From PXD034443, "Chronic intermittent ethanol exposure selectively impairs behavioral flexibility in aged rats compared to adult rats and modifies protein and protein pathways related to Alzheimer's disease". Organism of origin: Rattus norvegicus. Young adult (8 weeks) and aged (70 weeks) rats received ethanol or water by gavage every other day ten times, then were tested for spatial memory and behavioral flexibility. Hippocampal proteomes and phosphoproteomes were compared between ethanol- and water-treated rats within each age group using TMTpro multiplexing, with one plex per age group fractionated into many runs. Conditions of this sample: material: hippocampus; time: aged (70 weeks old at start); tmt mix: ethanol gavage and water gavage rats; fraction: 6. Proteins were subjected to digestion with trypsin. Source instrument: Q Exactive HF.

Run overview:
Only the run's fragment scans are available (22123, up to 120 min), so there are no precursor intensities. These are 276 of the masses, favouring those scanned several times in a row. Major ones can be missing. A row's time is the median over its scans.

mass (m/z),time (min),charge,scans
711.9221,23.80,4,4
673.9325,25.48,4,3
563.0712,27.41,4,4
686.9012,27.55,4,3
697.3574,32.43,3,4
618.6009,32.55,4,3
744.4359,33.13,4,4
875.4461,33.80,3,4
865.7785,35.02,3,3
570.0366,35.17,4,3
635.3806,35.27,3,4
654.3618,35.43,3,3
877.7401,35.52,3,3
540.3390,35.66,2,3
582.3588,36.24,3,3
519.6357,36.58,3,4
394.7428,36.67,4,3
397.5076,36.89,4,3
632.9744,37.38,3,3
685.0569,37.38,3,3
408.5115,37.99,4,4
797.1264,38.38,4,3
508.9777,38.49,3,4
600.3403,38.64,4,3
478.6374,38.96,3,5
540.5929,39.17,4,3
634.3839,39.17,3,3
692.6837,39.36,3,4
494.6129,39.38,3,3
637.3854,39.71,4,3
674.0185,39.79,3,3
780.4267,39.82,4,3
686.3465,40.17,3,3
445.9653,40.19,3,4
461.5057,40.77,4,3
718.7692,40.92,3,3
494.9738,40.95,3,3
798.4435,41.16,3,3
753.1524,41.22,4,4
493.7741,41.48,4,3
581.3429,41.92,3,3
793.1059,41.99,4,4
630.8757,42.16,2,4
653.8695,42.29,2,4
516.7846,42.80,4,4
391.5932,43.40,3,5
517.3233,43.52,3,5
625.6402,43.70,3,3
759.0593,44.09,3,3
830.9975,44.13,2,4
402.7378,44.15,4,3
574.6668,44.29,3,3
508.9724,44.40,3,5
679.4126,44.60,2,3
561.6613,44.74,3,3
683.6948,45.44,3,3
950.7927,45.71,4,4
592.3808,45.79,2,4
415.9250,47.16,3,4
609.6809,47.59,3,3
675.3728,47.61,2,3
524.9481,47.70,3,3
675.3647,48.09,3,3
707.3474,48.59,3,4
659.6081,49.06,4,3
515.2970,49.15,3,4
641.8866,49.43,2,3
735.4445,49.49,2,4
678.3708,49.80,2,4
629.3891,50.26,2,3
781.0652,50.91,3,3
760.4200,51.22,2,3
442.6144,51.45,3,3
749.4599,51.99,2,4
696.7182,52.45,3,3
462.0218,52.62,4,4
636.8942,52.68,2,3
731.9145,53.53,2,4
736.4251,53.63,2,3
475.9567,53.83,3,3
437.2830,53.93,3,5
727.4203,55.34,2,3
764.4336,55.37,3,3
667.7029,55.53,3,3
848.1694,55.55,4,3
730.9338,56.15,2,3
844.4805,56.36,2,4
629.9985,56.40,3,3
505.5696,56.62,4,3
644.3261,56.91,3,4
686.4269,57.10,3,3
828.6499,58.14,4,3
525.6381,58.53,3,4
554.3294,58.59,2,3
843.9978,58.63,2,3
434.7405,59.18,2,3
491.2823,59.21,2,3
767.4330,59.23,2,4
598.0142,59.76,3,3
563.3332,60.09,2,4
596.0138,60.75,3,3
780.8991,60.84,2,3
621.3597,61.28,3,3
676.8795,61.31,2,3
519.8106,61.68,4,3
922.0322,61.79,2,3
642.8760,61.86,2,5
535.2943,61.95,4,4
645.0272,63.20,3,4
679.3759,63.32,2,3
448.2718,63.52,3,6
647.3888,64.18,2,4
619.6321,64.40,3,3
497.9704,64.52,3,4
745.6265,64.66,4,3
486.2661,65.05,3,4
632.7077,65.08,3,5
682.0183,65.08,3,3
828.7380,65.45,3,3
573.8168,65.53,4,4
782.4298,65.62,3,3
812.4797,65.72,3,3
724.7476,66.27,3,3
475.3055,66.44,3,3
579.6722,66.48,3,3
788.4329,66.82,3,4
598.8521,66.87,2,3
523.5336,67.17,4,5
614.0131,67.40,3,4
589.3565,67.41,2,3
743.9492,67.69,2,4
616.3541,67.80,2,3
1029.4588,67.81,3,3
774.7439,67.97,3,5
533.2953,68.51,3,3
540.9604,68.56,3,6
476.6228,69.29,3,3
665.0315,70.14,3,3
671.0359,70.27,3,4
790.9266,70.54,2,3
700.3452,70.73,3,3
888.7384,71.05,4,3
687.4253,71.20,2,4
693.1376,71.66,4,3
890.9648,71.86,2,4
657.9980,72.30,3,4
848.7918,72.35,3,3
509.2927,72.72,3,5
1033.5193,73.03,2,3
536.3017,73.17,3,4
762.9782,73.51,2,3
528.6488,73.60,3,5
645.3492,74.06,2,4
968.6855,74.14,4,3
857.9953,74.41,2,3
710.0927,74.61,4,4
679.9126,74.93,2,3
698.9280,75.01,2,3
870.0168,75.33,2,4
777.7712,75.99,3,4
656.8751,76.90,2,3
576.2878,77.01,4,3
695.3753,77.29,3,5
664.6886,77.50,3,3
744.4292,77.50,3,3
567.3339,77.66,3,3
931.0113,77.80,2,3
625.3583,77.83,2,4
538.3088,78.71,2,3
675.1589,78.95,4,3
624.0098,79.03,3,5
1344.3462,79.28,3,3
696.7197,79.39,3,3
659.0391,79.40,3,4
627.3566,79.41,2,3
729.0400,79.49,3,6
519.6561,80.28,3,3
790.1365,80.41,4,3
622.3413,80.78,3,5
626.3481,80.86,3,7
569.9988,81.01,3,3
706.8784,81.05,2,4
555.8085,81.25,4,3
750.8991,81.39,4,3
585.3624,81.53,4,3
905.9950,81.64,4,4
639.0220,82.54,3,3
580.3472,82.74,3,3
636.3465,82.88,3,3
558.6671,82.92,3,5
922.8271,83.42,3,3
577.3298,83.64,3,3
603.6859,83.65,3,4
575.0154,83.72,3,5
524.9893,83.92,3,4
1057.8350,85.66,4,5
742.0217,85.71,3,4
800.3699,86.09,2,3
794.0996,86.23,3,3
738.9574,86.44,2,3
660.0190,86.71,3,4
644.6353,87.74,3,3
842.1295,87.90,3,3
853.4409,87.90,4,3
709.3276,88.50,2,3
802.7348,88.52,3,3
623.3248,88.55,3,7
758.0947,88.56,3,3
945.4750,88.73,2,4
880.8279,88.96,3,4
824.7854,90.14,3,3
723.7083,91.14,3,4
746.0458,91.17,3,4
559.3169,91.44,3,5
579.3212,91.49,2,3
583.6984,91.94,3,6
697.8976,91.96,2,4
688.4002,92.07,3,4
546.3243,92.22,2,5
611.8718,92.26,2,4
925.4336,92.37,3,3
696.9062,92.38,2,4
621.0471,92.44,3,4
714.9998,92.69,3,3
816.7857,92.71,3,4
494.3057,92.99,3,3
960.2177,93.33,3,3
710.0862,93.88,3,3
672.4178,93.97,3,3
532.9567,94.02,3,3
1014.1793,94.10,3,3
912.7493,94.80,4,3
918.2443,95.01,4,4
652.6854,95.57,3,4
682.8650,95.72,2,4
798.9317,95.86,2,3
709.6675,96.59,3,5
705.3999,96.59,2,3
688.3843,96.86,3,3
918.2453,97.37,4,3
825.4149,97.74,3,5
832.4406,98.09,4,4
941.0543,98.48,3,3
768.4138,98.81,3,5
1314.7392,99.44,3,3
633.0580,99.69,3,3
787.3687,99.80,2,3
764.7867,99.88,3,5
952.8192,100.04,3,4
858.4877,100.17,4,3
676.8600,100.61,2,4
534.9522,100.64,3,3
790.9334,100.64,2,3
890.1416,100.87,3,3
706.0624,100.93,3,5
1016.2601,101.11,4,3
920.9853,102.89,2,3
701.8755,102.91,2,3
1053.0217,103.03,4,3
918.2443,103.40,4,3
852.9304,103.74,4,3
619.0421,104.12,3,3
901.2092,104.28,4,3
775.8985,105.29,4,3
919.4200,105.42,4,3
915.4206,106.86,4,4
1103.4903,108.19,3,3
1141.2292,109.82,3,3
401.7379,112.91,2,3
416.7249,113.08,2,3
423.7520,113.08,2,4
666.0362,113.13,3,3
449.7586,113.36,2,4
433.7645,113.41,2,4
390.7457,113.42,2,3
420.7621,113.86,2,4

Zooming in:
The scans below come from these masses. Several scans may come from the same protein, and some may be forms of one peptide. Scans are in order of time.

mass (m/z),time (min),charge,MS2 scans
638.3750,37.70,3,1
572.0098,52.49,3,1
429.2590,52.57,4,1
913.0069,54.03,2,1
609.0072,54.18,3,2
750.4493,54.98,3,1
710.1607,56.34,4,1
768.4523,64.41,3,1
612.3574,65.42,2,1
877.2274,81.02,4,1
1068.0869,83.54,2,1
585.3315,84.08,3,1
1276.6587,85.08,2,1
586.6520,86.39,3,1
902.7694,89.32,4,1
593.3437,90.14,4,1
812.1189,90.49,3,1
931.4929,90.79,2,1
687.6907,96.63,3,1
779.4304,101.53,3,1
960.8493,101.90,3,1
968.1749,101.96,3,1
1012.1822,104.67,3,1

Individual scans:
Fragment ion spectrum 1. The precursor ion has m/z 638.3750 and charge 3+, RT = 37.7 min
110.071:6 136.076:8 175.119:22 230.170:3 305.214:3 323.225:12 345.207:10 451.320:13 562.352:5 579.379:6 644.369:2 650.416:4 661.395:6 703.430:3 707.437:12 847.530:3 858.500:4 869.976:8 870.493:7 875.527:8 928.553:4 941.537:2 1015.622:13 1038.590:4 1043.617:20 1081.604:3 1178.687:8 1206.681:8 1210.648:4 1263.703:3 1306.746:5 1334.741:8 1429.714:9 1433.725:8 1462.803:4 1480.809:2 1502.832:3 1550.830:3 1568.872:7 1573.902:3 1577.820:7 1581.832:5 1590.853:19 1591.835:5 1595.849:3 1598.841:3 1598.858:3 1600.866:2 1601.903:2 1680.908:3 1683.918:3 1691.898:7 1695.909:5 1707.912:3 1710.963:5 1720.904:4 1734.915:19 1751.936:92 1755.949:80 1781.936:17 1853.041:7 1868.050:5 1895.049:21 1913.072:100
Peptide matches:
- [TMTpro]-RAEITPAYGAQK[TMTpro] (confident, 99%)
Annotated peaks:
451.32 → y1+
579.38 → y2+
650.42 → y3+
707.44 → y4+
870.49 → y5+
941.54 → y6+
1038.59 → y7+
661.40 → b3+
875.53 → b5+
1043.62 → b7+
1206.68 → b8+
1263.70 → b9+
1334.74 → b10+
1462.80 → b11+
562.35 → y2-NH3+
644.37 → b3-NH3+
858.50 → b5-NH3+
847.53 → a5+
1015.62 → a7+
1178.69 → a8+
1306.75 → a10+
136.08 → immonium Y
305.21 → intact tag

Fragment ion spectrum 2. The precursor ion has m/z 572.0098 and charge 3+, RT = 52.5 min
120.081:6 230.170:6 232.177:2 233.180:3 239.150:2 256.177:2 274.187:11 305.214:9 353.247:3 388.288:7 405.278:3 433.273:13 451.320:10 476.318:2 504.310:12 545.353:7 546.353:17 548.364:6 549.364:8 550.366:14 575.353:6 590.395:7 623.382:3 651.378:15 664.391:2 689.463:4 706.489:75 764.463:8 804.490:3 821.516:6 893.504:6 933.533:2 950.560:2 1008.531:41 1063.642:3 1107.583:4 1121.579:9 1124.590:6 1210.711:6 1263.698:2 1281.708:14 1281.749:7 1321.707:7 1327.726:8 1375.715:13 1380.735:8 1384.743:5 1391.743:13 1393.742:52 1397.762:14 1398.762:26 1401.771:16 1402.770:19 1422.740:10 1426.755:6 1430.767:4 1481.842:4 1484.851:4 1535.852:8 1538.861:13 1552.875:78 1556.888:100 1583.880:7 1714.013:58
Peptide matches:
- [TMTpro]-QAFLEDVRK[TMTpro] (confident, 99%)
Annotated peaks:
451.32 → y1+
706.49 → y3+
821.52 → y4+
950.56 → y5+
1063.64 → y6+
1210.71 → y7+
1281.75 → y8+
433.27 → b1+
504.31 → b2+
651.38 → b3+
764.46 → b4+
893.50 → b5+
1008.53 → b6+
1263.70 → b8+
590.40 → y2-NH3+
689.46 → y3-NH3+
804.49 → y4-NH3+
933.53 → y5-NH3+
405.28 → a1+
476.32 → a2+
623.38 → a3+
1714.01 → precursor+
120.08 → immonium F
305.21 → intact tag

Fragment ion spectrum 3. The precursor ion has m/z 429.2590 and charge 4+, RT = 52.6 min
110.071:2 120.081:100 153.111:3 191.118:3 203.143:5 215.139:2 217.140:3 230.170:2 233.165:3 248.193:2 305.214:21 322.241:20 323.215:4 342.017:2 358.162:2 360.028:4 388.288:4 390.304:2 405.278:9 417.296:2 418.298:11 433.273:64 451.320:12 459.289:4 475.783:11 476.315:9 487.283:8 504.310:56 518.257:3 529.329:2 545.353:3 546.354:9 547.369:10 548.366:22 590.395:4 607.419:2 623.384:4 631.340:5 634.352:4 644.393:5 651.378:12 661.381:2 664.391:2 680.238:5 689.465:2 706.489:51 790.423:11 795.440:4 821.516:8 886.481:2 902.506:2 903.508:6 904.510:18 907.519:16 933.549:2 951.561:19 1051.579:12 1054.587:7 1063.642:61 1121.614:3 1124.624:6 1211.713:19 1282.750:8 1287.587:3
The same neutral mass as scan 2, at another charge and at about the same time. Shared peaks include scan 2's b1+, b2+, b3+, y1+, y3+, y4+ and y6+.
Peptide matches:
- [TMTpro]-QAFLEDVRK[TMTpro] (confident, 99%)
Annotated peaks:
451.32 → y1+
607.42 → y2+
203.14 → y2+++
706.49 → y3+
821.52 → y4+
475.78 → y5++
1063.64 → y6+
433.27 → b1+
504.31 → b2+
651.38 → b3+
590.40 → y2-NH3+
689.47 → y3-NH3+
487.28 → b2-NH3+
634.35 → b3-NH3+
405.28 → a1+
476.32 → a2+
623.38 → a3+
358.16 → int. LED
120.08 → immonium F
305.21 → intact tag

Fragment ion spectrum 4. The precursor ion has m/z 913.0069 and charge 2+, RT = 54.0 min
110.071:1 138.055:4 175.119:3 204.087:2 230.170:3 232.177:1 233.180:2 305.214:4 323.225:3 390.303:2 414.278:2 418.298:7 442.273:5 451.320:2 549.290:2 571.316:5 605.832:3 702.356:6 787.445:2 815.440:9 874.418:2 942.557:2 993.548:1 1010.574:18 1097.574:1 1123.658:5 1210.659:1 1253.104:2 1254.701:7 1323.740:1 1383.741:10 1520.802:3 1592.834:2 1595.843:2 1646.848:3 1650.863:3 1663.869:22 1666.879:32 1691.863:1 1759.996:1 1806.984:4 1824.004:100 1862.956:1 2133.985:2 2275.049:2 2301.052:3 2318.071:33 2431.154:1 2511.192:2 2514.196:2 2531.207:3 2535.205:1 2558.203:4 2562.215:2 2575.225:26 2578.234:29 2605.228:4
Peptide matches:
- [TMTpro]-HEMLPANLIQAQR (confident, 99%)
Annotated peaks:
175.12 → y1+
1010.57 → y9+
1123.66 → y10+
1254.70 → y11+
1383.74 → y12+
442.27 → b1+
571.32 → b2+
702.36 → b3+
815.44 → b4+
1097.57 → b7+
549.29 → b7++
1210.66 → b8+
605.83 → b8++
1323.74 → b9+
993.55 → y9-NH3+
414.28 → a1+
787.45 → a4+
110.07 → immonium H
305.21 → intact tag

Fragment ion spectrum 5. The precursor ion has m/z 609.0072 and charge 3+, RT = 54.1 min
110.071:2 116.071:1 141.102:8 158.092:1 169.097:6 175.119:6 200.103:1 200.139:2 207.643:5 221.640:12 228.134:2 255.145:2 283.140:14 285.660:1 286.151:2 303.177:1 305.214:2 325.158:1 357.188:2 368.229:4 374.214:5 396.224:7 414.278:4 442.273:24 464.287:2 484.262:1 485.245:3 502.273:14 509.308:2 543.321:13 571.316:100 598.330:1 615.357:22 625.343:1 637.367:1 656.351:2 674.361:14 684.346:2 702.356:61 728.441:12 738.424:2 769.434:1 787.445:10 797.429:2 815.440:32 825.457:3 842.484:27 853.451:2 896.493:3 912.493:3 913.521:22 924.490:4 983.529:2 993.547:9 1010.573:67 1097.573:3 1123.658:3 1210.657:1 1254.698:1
The same neutral mass as scan 4, in a different charge state and at about the same time. Recurring here: that scan's b3+, b4+, b7+, b8+, y1+, y9+, y10+ and y11+.
Peptide matches:
- [TMTpro]-HEMLPANLIQAQR (confident, 99%)
Annotated peaks:
175.12 → y1+
303.18 → y2+
374.21 → y3+
502.27 → y4+
615.36 → y5+
728.44 → y6+
842.48 → y7+
913.52 → y8+
1010.57 → y9+
1123.66 → y10+
1254.70 → y11+
442.27 → b1+
221.64 → b1++
571.32 → b2+
702.36 → b3+
815.44 → b4+
912.49 → b5+
983.53 → b6+
1097.57 → b7+
1210.66 → b8+
158.09 → y1-NH3+
286.15 → y2-NH3+
357.19 → y3-NH3+
484.26 → y4-H2O+
485.25 → y4-NH3+
598.33 → y5-NH3+
825.46 → y7-NH3+
896.49 → y8-NH3+
993.55 → y9-NH3+
684.35 → b3-H2O+
797.43 → b4-H2O+
414.28 → a1+
543.32 → a2+
674.36 → a3+
787.45 → a4+
141.10 → int. PA-CO
169.10 → int. PA
200.10 → int. QA
200.14 → int. NL-CO
228.13 → int. NL
283.14 → int. PAN
396.22 → int. LPAN
509.31 → int. PANLI
637.37 → int. PANLIQ
110.07 → immonium H
305.21 → intact tag

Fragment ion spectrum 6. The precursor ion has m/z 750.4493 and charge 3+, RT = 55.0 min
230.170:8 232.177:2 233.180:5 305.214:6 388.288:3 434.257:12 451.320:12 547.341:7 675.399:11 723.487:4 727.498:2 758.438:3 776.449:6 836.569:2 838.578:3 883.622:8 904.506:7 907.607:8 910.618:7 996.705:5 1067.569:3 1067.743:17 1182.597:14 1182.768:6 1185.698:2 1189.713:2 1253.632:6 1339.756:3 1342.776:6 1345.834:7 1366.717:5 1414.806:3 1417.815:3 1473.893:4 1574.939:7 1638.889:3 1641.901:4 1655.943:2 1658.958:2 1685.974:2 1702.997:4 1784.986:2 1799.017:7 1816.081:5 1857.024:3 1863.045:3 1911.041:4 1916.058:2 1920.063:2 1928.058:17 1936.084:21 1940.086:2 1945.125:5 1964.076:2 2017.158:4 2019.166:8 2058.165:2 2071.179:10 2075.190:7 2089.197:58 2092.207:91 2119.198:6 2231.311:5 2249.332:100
Peptide matches:
- [TMTpro]-ELQTQYDALK[TMTpro]K[TMTpro] (confident, 99%)
Annotated peaks:
451.32 → y1+
883.62 → y2+
996.71 → y3+
1067.74 → y4+
1182.77 → y5+
1345.83 → y6+
1473.89 → y7+
1574.94 → y8+
1703.00 → y9+
1816.08 → y10+
434.26 → b1+
547.34 → b2+
675.40 → b3+
776.45 → b4+
904.51 → b5+
1067.57 → b6+
1182.60 → b7+
1253.63 → b8+
1366.72 → b9+
1799.02 → b10+
1685.97 → y9-NH3+
758.44 → b4-H2O+
2249.33 → precursor+
305.21 → intact tag

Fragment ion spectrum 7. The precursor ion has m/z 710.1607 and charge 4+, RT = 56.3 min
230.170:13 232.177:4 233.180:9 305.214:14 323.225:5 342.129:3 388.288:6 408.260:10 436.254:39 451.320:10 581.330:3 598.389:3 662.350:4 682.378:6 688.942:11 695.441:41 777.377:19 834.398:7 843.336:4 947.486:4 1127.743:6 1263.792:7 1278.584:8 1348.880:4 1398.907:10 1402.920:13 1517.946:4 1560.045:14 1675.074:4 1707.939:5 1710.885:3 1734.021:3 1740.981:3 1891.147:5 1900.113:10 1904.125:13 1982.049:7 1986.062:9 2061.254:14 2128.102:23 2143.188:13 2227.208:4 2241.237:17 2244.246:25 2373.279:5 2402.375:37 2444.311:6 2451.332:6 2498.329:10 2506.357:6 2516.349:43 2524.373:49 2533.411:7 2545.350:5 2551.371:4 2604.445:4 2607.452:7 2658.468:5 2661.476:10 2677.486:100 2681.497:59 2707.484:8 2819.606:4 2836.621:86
Peptide matches:
- [TMTpro]-MPEDGLSEDK[TMTpro]K[TMTpro]PFK[TMTpro] (confident, 99%)
Annotated peaks:
451.32 → y1+
598.39 → y2+
695.44 → y3+
1127.74 → y4+
1560.05 → y5+
1675.07 → y6+
1891.15 → y8+
2061.25 → y10+
2402.38 → y13+
436.25 → b1+
662.35 → b3+
777.38 → b4+
834.40 → b5+
947.49 → b6+
1278.58 → b9+
1710.89 → b10+
2143.19 → b11+
408.26 → a1+
342.13 → int. PED
305.21 → intact tag

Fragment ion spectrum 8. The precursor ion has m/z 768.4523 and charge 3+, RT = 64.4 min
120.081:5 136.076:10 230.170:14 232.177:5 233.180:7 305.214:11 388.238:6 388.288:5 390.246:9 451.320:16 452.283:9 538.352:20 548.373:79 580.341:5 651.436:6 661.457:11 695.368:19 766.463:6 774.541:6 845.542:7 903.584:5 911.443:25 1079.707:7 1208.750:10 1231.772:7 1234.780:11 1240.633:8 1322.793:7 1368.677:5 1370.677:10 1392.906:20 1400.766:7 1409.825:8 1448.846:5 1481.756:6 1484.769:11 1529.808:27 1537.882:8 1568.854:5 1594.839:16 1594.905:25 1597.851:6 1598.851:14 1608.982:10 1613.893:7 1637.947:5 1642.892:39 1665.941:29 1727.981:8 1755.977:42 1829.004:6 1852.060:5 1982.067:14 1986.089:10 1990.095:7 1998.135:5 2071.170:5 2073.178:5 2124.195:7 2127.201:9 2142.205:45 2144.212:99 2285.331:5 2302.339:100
Peptide matches:
- [TMTpro]-FQDTDGK[TMTpro]ELLPK[TMTpro] (confident, 99%)
Annotated peaks:
451.32 → y1+
548.37 → y2+
661.46 → y3+
774.54 → y4+
903.58 → y5+
1392.91 → y7+
1608.98 → y9+
1852.06 → y11+
452.28 → b1+
580.34 → b2+
695.37 → b3+
911.44 → b5+
1400.77 → b7+
1529.81 → b8+
1642.89 → b9+
1755.98 → b10+
1727.98 → a10+
120.08 → immonium F
305.21 → intact tag

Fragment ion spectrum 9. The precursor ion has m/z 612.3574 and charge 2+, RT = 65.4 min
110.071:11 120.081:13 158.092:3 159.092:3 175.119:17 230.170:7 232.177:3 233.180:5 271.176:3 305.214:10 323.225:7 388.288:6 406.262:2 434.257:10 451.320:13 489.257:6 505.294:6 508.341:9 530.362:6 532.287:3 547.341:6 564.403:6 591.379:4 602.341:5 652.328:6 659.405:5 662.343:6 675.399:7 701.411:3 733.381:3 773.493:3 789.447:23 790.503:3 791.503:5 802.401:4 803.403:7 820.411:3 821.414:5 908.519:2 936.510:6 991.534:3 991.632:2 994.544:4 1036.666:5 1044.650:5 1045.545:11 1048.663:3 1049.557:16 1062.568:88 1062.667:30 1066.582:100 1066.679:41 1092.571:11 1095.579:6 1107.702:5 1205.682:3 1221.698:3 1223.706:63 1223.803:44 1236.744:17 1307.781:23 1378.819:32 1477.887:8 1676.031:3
Peptide matches:
- [TMTpro]-ELQNFLR (probable, 90%)
Annotated peaks:
175.12 → y1+
434.26 → b1+
547.34 → b2+
675.40 → b3+
789.45 → b4+
936.51 → b5+
158.09 → y1-NH3+
271.18 → y2-NH3+
532.29 → y4-NH3+
406.26 → a1+
908.52 → a5+
1223.71 → precursor+
120.08 → immonium F
305.21 → intact tag

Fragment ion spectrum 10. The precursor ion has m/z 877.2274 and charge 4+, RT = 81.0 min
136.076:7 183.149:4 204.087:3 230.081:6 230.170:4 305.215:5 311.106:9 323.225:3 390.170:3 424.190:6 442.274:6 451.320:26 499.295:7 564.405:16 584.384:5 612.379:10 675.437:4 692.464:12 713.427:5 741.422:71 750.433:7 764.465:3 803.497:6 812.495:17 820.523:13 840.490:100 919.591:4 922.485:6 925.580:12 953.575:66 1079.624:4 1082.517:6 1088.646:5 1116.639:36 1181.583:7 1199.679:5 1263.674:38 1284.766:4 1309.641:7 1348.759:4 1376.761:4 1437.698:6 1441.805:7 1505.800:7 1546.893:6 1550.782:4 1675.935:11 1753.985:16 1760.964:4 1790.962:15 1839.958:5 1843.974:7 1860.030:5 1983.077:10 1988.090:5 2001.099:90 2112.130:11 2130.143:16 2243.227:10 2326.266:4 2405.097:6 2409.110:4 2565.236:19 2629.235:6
Peptide matches: not identified

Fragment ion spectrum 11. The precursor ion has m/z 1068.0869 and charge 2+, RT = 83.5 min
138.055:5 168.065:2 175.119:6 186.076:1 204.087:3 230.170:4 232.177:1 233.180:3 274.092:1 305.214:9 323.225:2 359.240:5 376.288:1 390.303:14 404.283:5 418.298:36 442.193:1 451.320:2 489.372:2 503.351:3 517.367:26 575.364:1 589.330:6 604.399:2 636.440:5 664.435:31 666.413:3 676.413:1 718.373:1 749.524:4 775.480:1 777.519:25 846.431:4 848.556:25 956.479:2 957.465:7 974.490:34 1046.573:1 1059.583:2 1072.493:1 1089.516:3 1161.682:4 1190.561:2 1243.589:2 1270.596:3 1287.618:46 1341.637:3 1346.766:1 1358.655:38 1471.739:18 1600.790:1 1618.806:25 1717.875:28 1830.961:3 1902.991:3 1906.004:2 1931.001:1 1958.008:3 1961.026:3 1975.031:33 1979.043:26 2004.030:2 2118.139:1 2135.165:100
Peptide matches:
- [TMTpro]-IVFIAPTDQGAETEALR (confident, 99%)
Annotated peaks:
175.12 → y1+
359.24 → y3+
589.33 → y5+
718.37 → y6+
846.43 → y8+
974.49 → y9+
1089.52 → y10+
1190.56 → y11+
1287.62 → y12+
1358.66 → y13+
1471.74 → y14+
1618.81 → y15+
1717.88 → y16+
418.30 → b1+
517.37 → b2+
664.44 → b3+
777.52 → b4+
848.56 → b5+
1161.68 → b8+
1346.77 → b10+
956.48 → y9-H2O+
957.47 → y9-NH3+
1072.49 → y10-NH3+
1270.60 → y12-NH3+
1341.64 → y13-NH3+
1600.79 → y15-H2O+
390.30 → a1+
489.37 → a2+
636.44 → a3+
749.52 → a4+
1059.58 → precursor-NH3++
2135.17 → precursor+
442.19 → int. PTDQ
305.21 → intact tag

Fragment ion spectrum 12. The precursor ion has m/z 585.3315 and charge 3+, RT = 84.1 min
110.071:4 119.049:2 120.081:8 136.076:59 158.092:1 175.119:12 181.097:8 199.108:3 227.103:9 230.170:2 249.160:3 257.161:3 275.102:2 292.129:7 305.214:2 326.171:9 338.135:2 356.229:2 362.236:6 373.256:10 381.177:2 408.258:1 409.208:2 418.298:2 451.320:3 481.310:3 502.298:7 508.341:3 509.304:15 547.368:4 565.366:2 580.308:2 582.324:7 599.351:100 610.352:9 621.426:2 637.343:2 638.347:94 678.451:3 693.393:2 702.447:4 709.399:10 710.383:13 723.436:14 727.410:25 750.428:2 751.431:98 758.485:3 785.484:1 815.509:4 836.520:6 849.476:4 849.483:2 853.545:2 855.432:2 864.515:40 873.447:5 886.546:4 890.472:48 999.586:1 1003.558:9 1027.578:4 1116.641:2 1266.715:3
Peptide matches:
- [TMTpro]-GFELLYQPEVVR (confident, 99%)
Annotated peaks:
175.12 → y1+
373.26 → y3+
502.30 → y4+
599.35 → y5+
727.41 → y6+
890.47 → y7+
1003.56 → y8+
1116.64 → y9+
362.24 → b1+
509.30 → b2+
638.35 → b3+
751.43 → b4+
864.52 → b5+
1027.58 → b6+
158.09 → y1-NH3+
257.16 → y2-NH3+
356.23 → y3-NH3+
582.32 → y5-NH3+
709.40 → y6-H2O+
710.38 → y6-NH3+
873.45 → y7-NH3+
481.31 → a2+
610.35 → a3+
723.44 → a4+
836.52 → a5+
999.59 → a6+
199.11 → int. PE-CO
227.10 → int. PE
292.13 → int. YQ
326.17 → int. PEV
120.08 → immonium F
136.08 → immonium Y
305.21 → intact tag

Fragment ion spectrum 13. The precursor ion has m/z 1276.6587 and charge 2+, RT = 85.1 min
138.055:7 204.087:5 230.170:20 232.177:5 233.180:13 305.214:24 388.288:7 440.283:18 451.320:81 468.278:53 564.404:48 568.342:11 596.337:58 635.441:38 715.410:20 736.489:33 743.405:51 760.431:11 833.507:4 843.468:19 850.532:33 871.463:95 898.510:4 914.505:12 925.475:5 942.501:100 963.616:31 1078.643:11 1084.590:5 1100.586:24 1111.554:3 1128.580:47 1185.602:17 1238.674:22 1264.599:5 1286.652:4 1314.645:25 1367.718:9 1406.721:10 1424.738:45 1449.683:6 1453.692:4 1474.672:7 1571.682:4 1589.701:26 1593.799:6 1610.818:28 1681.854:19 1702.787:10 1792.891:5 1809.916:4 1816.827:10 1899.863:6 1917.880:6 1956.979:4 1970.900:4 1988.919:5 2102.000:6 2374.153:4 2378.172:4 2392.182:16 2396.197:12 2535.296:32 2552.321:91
Peptide matches:
- [TMTpro]-YQFQAWGEC[Carbamidomethyl]DLNTALK[TMTpro] (confident, 99%)
Annotated peaks:
451.32 → y1+
564.40 → y2+
635.44 → y3+
736.49 → y4+
850.53 → y5+
963.62 → y6+
1078.64 → y7+
1238.67 → y8+
1367.72 → y9+
1424.74 → y10+
1610.82 → y11+
1681.85 → y12+
1809.92 → y13+
1956.98 → y14+
468.28 → b1+
596.34 → b2+
743.41 → b3+
871.46 → b4+
942.50 → b5+
1128.58 → b6+
1185.60 → b7+
1314.65 → b8+
1474.67 → b9+
1589.70 → b10+
1702.79 → b11+
1816.83 → b12+
1917.88 → b13+
1988.92 → b14+
2102.00 → b15+
833.51 → y5-NH3+
1406.72 → y10-H2O+
1593.80 → y11-NH3+
1792.89 → y13-NH3+
925.48 → b5-NH3+
1111.55 → b6-NH3+
1571.68 → b10-H2O+
1899.86 → b13-H2O+
1970.90 → b14-H2O+
440.28 → a1+
568.34 → a2+
715.41 → a3+
843.47 → a4+
914.51 → a5+
1100.59 → a6+
1286.65 → a8+
2552.32 → precursor+
305.21 → intact tag

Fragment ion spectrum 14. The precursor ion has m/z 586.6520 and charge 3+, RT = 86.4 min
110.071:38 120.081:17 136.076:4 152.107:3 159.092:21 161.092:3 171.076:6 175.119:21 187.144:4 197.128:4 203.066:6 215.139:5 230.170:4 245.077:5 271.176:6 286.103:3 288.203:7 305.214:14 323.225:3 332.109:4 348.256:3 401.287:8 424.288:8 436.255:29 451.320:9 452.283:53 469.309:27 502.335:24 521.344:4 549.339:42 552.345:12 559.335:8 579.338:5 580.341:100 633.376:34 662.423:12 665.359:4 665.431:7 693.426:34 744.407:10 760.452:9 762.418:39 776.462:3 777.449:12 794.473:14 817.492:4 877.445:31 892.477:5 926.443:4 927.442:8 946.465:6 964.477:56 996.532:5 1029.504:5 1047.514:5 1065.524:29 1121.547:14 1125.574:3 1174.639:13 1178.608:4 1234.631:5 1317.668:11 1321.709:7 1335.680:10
Peptide matches:
- [TMTpro]-FQLTSDEMTLLR (confident, 99%)
Annotated peaks:
175.12 → y1+
288.20 → y2+
401.29 → y3+
502.34 → y4+
633.38 → y5+
762.42 → y6+
877.45 → y7+
964.48 → y8+
1065.52 → y9+
1178.61 → y10+
452.28 → b1+
580.34 → b2+
693.43 → b3+
794.47 → b4+
996.53 → b6+
1125.57 → b7+
271.18 → y2-NH3+
744.41 → y6-H2O+
946.47 → y8-H2O+
1047.51 → y9-H2O+
776.46 → b4-H2O+
777.45 → b4-NH3+
424.29 → a1+
552.35 → a2+
665.43 → a3+
187.14 → int. LT-CO
197.13 → int. LT-H2O
203.07 → int. SD
215.14 → int. LT
245.08 → int. DE
332.11 → int. SDE
120.08 → immonium F
305.21 → intact tag

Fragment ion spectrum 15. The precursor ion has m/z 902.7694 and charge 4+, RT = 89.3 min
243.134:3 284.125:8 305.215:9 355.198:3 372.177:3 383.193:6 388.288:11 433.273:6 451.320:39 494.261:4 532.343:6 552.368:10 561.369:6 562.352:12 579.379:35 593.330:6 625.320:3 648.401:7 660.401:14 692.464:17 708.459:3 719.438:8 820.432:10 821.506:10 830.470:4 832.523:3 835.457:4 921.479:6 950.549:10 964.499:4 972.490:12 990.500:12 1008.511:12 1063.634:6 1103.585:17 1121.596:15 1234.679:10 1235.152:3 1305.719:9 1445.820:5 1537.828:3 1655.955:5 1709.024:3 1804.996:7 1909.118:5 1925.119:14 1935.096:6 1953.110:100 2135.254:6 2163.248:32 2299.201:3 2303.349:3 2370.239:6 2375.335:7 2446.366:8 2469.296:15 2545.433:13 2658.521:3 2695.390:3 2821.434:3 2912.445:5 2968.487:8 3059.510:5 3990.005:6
Peptide matches:
- [TMTpro]-QVQC[Carbamidomethyl]TSLLASQK[TMTpro]PLPDAVLEELQK[TMTpro] (confident, 99%)
Annotated peaks:
451.32 → y1+
579.38 → y2+
692.46 → y3+
821.51 → y4+
950.55 → y5+
1063.63 → y6+
1445.82 → y10+
1655.96 → y12+
2303.35 → y15+
433.27 → b1+
532.34 → b2+
660.40 → b3+
820.43 → b4+
921.48 → b5+
1008.51 → b6+
1121.60 → b7+
1234.68 → b8+
1305.72 → b9+
1953.11 → b12+
2163.25 → b14+
2375.34 → b16+
2446.37 → b17+
2545.43 → b18+
2658.52 → b19+
561.37 → y2-H2O+
562.35 → y2-NH3+
990.50 → b6-H2O+
1103.59 → b7-H2O+
1935.10 → b12-H2O+
1925.12 → a12+
2135.25 → a14+
243.13 → int. LE
284.13 → int. PDA
372.18 → int. LEE
383.19 → int. PDAV
494.26 → int. PLPDA
593.33 → int. PLPDAV
625.32 → int. PDAVLE
648.40 → int. SQK[TMTpro]
719.44 → int. ASQK[TMTpro]
305.22 → intact tag

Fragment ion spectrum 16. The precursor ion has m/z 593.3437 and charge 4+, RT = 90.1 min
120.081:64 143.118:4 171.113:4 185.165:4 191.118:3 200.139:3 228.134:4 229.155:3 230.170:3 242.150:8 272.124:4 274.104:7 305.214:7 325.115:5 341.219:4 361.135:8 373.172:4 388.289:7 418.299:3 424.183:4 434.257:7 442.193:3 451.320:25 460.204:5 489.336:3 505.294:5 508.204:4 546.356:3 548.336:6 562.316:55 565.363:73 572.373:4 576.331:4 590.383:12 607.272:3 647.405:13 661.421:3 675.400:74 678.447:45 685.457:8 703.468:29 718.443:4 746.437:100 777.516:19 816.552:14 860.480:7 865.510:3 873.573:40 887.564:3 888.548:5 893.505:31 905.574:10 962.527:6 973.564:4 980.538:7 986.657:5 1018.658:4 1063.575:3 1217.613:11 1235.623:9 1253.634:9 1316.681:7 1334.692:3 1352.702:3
Peptide matches:
- [TMTpro]-EAGLAFSTGDVIQVINK[TMTpro] (confident, 99%)
Annotated peaks:
451.32 → y1+
565.36 → y2+
678.45 → y3+
777.52 → y4+
905.57 → y5+
1018.66 → y6+
434.26 → b1+
505.29 → b2+
562.32 → b3+
675.40 → b4+
746.44 → b5+
893.51 → b6+
980.54 → b7+
1253.63 → b10+
1352.70 → b11+
548.34 → y2-NH3+
661.42 → y3-NH3+
888.55 → y5-NH3+
962.53 → b7-H2O+
1063.58 → b8-H2O+
1235.62 → b10-H2O+
1334.69 → b11-H2O+
647.41 → a4+
718.44 → a5+
865.51 → a6+
143.12 → int. GL-CO
171.11 → int. GL
200.14 → int. QV-CO
228.13 → int. QV
242.15 → int. IQ
272.12 → int. GDV
274.10 → int. TGD
341.22 → int. VIQ
361.14 → int. STGD
373.17 → int. TGDV
120.08 → immonium F
305.21 → intact tag

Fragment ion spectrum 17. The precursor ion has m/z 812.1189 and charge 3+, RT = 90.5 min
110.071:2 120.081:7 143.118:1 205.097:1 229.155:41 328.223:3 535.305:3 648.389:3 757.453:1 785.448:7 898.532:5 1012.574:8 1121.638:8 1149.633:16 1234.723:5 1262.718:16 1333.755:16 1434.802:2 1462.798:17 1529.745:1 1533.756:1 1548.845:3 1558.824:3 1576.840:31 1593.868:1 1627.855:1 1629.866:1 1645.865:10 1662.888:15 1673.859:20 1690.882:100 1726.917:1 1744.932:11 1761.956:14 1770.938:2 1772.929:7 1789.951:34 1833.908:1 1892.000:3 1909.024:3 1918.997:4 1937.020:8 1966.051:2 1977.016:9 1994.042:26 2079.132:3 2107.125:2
Peptide matches:
- [TMTpro]-TELHLNHLAENNVFGIVPL (confident, 99%)
Annotated peaks:
229.16 → y2+
328.22 → y3+
535.31 → b2+
648.39 → b3+
785.45 → b4+
898.53 → b5+
1012.57 → b6+
1149.63 → b7+
1262.72 → b8+
1333.76 → b9+
1462.80 → b10+
1576.84 → b11+
1690.88 → b12+
1789.95 → b13+
1937.02 → b14+
1994.04 → b15+
2107.13 → b16+
1558.82 → b11-H2O+
1673.86 → b12-NH3+
1772.93 → b13-NH3+
1919.00 → b14-H2O+
1977.02 → b15-NH3+
757.45 → a4+
1121.64 → a7+
1234.72 → a8+
1434.80 → a10+
1548.85 → a11+
1662.89 → a12+
1761.96 → a13+
1909.02 → a14+
1966.05 → a15+
2079.13 → a16+
205.10 → int. FG
110.07 → immonium H
120.08 → immonium F

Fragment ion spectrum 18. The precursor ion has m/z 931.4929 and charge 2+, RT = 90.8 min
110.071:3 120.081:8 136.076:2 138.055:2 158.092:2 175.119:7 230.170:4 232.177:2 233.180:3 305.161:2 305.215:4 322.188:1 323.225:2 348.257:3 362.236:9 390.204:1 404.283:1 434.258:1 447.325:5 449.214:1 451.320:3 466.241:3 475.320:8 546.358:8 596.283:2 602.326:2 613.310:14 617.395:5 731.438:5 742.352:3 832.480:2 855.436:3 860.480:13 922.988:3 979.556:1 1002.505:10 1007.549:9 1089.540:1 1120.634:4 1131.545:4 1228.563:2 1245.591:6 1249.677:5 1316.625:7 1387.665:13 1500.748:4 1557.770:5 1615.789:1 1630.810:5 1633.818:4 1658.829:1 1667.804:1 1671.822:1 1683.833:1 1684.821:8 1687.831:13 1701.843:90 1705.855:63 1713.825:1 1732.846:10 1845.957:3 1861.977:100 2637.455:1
Peptide matches:
- [TMTpro]-GIAANEFLEFGSFR (confident, 99%)
Annotated peaks:
175.12 → y1+
322.19 → y2+
466.24 → y4+
613.31 → y5+
742.35 → y6+
855.44 → y7+
1002.51 → y8+
1131.55 → y9+
1245.59 → y10+
1316.63 → y11+
1387.67 → y12+
1500.75 → y13+
362.24 → b1+
475.32 → b2+
546.36 → b3+
617.40 → b4+
731.44 → b5+
860.48 → b6+
1007.55 → b7+
1120.63 → b8+
1249.68 → b9+
158.09 → y1-NH3+
305.16 → y2-NH3+
449.21 → y4-NH3+
596.28 → y5-NH3+
1228.56 → y10-NH3+
447.33 → a2+
832.48 → a6+
979.56 → a7+
922.99 → precursor-NH3++
1861.98 → precursor+
390.20 → int. EFL
120.08 → immonium F
305.22 → intact tag

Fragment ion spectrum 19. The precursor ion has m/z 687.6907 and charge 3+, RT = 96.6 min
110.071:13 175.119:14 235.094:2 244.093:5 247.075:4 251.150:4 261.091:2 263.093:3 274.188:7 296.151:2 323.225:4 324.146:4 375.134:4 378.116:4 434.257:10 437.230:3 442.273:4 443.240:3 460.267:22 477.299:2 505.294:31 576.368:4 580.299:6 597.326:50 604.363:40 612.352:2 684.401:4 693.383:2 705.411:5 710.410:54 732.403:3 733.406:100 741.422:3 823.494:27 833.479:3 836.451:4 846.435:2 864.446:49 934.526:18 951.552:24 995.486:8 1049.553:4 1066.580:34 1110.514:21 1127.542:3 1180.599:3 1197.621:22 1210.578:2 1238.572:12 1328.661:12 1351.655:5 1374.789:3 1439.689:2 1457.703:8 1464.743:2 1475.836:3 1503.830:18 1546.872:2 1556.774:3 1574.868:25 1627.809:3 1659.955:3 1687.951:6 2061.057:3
Peptide matches:
- [TMTpro]-EAVEMMDQIIHWVR (confident, 99%)
Annotated peaks:
175.12 → y1+
274.19 → y2+
460.27 → y3+
597.33 → y4+
710.41 → y5+
823.49 → y6+
951.55 → y7+
1066.58 → y8+
1197.62 → y9+
1328.66 → y10+
1457.70 → y11+
1556.77 → y12+
1627.81 → y13+
434.26 → b1+
505.29 → b2+
604.36 → b3+
733.41 → b4+
864.45 → b5+
995.49 → b6+
1110.51 → b7+
1238.57 → b8+
1351.66 → b9+
1464.74 → b10+
443.24 → y3-NH3+
580.30 → y4-NH3+
693.38 → y5-NH3+
934.53 → y7-NH3+
1049.55 → y8-NH3+
1180.60 → y9-NH3+
1439.69 → y11-H2O+
846.44 → b5-H2O+
477.30 → a2+
576.37 → a3+
705.41 → a4+
836.45 → a5+
1210.58 → a8+
2061.06 → precursor+
244.09 → int. DQ
247.08 → int. MD
251.15 → int. IH
261.09 → int. EM
296.15 → int. HW-CO
324.15 → int. HW
375.13 → int. MDQ
378.12 → int. MMD
437.23 → int. IHW
110.07 → immonium H

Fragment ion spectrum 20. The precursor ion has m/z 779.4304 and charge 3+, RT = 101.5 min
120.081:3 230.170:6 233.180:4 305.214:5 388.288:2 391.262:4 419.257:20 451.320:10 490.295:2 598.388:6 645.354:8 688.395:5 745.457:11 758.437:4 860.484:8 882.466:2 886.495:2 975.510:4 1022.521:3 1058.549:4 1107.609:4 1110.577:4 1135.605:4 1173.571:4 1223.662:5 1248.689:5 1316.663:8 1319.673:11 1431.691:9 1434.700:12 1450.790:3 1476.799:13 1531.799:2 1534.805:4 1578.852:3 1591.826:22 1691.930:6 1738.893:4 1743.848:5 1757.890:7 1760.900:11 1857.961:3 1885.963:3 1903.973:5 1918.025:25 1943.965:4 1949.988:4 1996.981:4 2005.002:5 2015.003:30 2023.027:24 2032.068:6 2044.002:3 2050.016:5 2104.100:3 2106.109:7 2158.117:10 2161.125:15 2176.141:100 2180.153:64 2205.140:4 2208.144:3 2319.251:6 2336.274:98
Peptide matches: no reliable match

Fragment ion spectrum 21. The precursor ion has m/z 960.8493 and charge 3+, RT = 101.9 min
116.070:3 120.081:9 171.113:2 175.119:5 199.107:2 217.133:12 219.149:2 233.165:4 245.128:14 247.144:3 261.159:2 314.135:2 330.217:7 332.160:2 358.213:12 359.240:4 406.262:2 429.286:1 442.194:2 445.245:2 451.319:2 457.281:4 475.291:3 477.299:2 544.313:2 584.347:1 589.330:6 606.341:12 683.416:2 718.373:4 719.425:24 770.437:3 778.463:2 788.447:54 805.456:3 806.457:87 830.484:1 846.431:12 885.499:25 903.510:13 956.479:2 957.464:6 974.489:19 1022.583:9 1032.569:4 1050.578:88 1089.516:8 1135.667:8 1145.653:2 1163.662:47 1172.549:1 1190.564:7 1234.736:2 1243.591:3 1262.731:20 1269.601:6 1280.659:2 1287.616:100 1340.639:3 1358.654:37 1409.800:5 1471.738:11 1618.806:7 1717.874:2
Compared with scan 11, this peptide measures about 745.37 Da heavier. Shared peaks include that scan's y9+, y10+, y11+, y12+, y13+, y14+, y15+ and y16+. Moved by the same mass: scan 11's b1+ to 1163.66 (b8+ here), b2+ to 1262.73 (b9+ here), b3+ to 1409.80 (b10+ here).
Peptide matches:
- [TMTpro]-TAELSPFIVFIAPTDQGAETEALR (confident, 99%)
Annotated peaks:
175.12 → y1+
359.24 → y3+
589.33 → y5+
718.37 → y6+
846.43 → y8+
974.49 → y9+
1089.52 → y10+
1190.56 → y11+
1287.62 → y12+
1358.65 → y13+
1471.74 → y14+
1618.81 → y15+
1717.87 → y16+
406.26 → b1+
477.30 → b2+
606.34 → b3+
719.43 → b4+
806.46 → b5+
903.51 → b6+
1050.58 → b7+
1163.66 → b8+
1262.73 → b9+
1409.80 → b10+
956.48 → y9-H2O+
957.46 → y9-NH3+
1172.55 → y11-H2O+
1269.60 → y12-H2O+
1340.64 → y13-H2O+
788.45 → b5-H2O+
885.50 → b6-H2O+
1032.57 → b7-H2O+
1145.65 → b8-H2O+
778.46 → a5+
1022.58 → a7+
1135.67 → a8+
1234.74 → a9+
171.11 → int. PT-CO
199.11 → int. PT
217.13 → int. PF-CO
219.15 → int. VF-CO
233.17 → int. FI-CO
245.13 → int. PF
247.14 → int. VF
261.16 → int. FI
314.14 → int. PTD
332.16 → int. SPF
358.21 → int. PFI
442.19 → int. PTDQ
445.25 → int. LSPF
457.28 → int. PFIV
120.08 → immonium F

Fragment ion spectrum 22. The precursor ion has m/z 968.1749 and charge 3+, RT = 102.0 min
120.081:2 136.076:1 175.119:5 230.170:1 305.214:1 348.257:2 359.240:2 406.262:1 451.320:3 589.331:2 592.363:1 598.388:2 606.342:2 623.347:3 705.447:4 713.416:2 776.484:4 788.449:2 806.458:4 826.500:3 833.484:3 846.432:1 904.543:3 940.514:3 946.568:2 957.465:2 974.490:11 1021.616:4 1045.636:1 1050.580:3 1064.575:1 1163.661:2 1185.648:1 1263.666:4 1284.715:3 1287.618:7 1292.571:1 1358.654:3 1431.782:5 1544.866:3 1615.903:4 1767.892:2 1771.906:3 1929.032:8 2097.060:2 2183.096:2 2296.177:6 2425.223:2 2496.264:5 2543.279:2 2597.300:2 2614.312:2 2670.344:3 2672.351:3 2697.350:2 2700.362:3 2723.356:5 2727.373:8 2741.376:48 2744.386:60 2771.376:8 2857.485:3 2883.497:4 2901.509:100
Peptide matches: no peptide assigned

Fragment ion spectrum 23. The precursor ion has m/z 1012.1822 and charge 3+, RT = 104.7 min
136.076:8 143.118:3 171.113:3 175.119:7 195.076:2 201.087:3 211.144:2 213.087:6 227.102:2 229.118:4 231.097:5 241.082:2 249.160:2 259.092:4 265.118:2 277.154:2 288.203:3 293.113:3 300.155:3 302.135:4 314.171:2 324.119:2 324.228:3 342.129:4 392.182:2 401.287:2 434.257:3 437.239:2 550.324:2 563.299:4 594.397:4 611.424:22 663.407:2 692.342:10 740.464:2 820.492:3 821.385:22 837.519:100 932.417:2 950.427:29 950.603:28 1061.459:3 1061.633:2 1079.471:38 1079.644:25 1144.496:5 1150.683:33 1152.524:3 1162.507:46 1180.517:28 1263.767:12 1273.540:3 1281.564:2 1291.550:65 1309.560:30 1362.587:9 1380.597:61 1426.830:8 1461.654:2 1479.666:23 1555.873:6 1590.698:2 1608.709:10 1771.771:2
Peptide matches:
- [TMTpro]-EEEEEETEAVEYLAELPEPLLLR (confident, 99%)
Annotated peaks:
175.12 → y1+
288.20 → y2+
401.29 → y3+
611.42 → y5+
740.46 → y6+
837.52 → y7+
950.60 → y8+
1079.64 → y9+
1150.68 → y10+
1263.77 → y11+
1426.83 → y12+
1555.87 → y13+
434.26 → b1+
563.30 → b2+
692.34 → b3+
821.39 → b4+
950.43 → b5+
1079.47 → b6+
1180.52 → b7+
1309.56 → b8+
1380.60 → b9+
1479.67 → b10+
1608.71 → b11+
1771.77 → b12+
594.40 → y5-NH3+
820.49 → y7-NH3+
1061.63 → y9-H2O+
932.42 → b5-H2O+
1061.46 → b6-H2O+
1162.51 → b7-H2O+
1291.55 → b8-H2O+
1362.59 → b9-H2O+
1461.65 → b10-H2O+
1590.70 → b11-H2O+
1152.52 → a7+
1281.56 → a8+
143.12 → int. AV-CO
171.11 → int. AV
201.09 → int. EA
211.14 → int. LP
213.09 → int. ET-H2O
227.10 → int. PE
229.12 → int. VE
231.10 → int. ET
241.08 → int. EE-H2O
249.16 → int. YL-CO
259.09 → int. EE
265.12 → int. EY-CO
277.15 → int. YL
293.11 → int. EY
300.16 → int. EAV
302.14 → int. TEA
314.17 → int. LAE
324.23 → int. PLL
392.18 → int. VEY
437.24 → int. LPEP
550.32 → int. PEPLL
663.41 → int. PEPLLL
136.08 → immonium Y

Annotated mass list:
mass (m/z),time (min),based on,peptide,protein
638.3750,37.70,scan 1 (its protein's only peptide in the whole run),[TMTpro]-RAEITPAYGAQK[TMTpro],Ghitm (rests on one peptide)
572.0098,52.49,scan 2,[TMTpro]-QAFLEDVRK[TMTpro],Pgd
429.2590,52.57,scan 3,[TMTpro]-QAFLEDVRK[TMTpro],Pgd
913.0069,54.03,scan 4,[TMTpro]-HEMLPANLIQAQR,Pgd
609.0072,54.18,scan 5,[TMTpro]-HEMLPANLIQAQR,Pgd
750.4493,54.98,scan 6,[TMTpro]-ELQTQYDALK[TMTpro]K[TMTpro],Myo18a
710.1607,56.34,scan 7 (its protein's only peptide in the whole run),[TMTpro]-MPEDGLSEDK[TMTpro]K[TMTpro]PFK[TMTpro],Cald1 (rests on one peptide)
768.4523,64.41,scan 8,[TMTpro]-FQDTDGK[TMTpro]ELLPK[TMTpro],Pgd
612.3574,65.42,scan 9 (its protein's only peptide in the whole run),[TMTpro]-ELQNFLR,Itpr2 (rests on one peptide)
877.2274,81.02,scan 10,unknown,-
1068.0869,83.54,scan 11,[TMTpro]-IVFIAPTDQGAETEALR,Mpp1
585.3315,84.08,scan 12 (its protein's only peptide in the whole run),[TMTpro]-GFELLYQPEVVR,Arvcf (rests on one peptide)
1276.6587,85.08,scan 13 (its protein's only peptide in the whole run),[TMTpro]-YQFQAWGEC[Carbamidomethyl]DLNTALK[TMTpro],Ptn (rests on one peptide)
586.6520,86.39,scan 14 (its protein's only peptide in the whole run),[TMTpro]-FQLTSDEMTLLR,Cog6 (rests on one peptide)
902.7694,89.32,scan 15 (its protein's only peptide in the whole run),[TMTpro]-QVQC[Carbamidomethyl]TSLLASQK[TMTpro]PLPDAVLEELQK[TMTpro],Skic3 (rests on one peptide)
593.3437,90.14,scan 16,[TMTpro]-EAGLAFSTGDVIQVINK[TMTpro],Mpp1
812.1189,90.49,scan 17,[TMTpro]-TELHLNHLAENNVFGIVPL,Myo18a
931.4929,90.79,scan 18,[TMTpro]-GIAANEFLEFGSFR,Mpp1
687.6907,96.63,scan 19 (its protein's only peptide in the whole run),[TMTpro]-EAVEMMDQIIHWVR,Renbp (rests on one peptide)
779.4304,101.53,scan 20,unknown,-
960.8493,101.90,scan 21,[TMTpro]-TAELSPFIVFIAPTDQGAETEALR,Mpp1
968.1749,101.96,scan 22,unknown,-
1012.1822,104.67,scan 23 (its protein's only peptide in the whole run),[TMTpro]-EEEEEETEAVEYLAELPEPLLLR,Fbxo2 (rests on one peptide)

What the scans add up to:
- Scans 2, 3, 4, 5 and 8: 3 peptides of 6-phosphogluconate dehydrogenase, decarboxylating (Pgd, P85968). These scans cover residues 242-253, 317-325 and 435-447 of its 483 residues.
- Scans 6 and 17: 2 peptides of Unconventional myosin-XVIIIa (Myo18a, D3ZFD0). These scans cover residues 611-629 and 1318-1328 of its 2044 residues.
- Scans 11, 16, 18 and 21: 4 peptides of 55 kDa erythrocyte membrane protein (Mpp1, Q6F6B2). These scans cover residues 182-198, 343-356 and 391-414 of its 467 residues.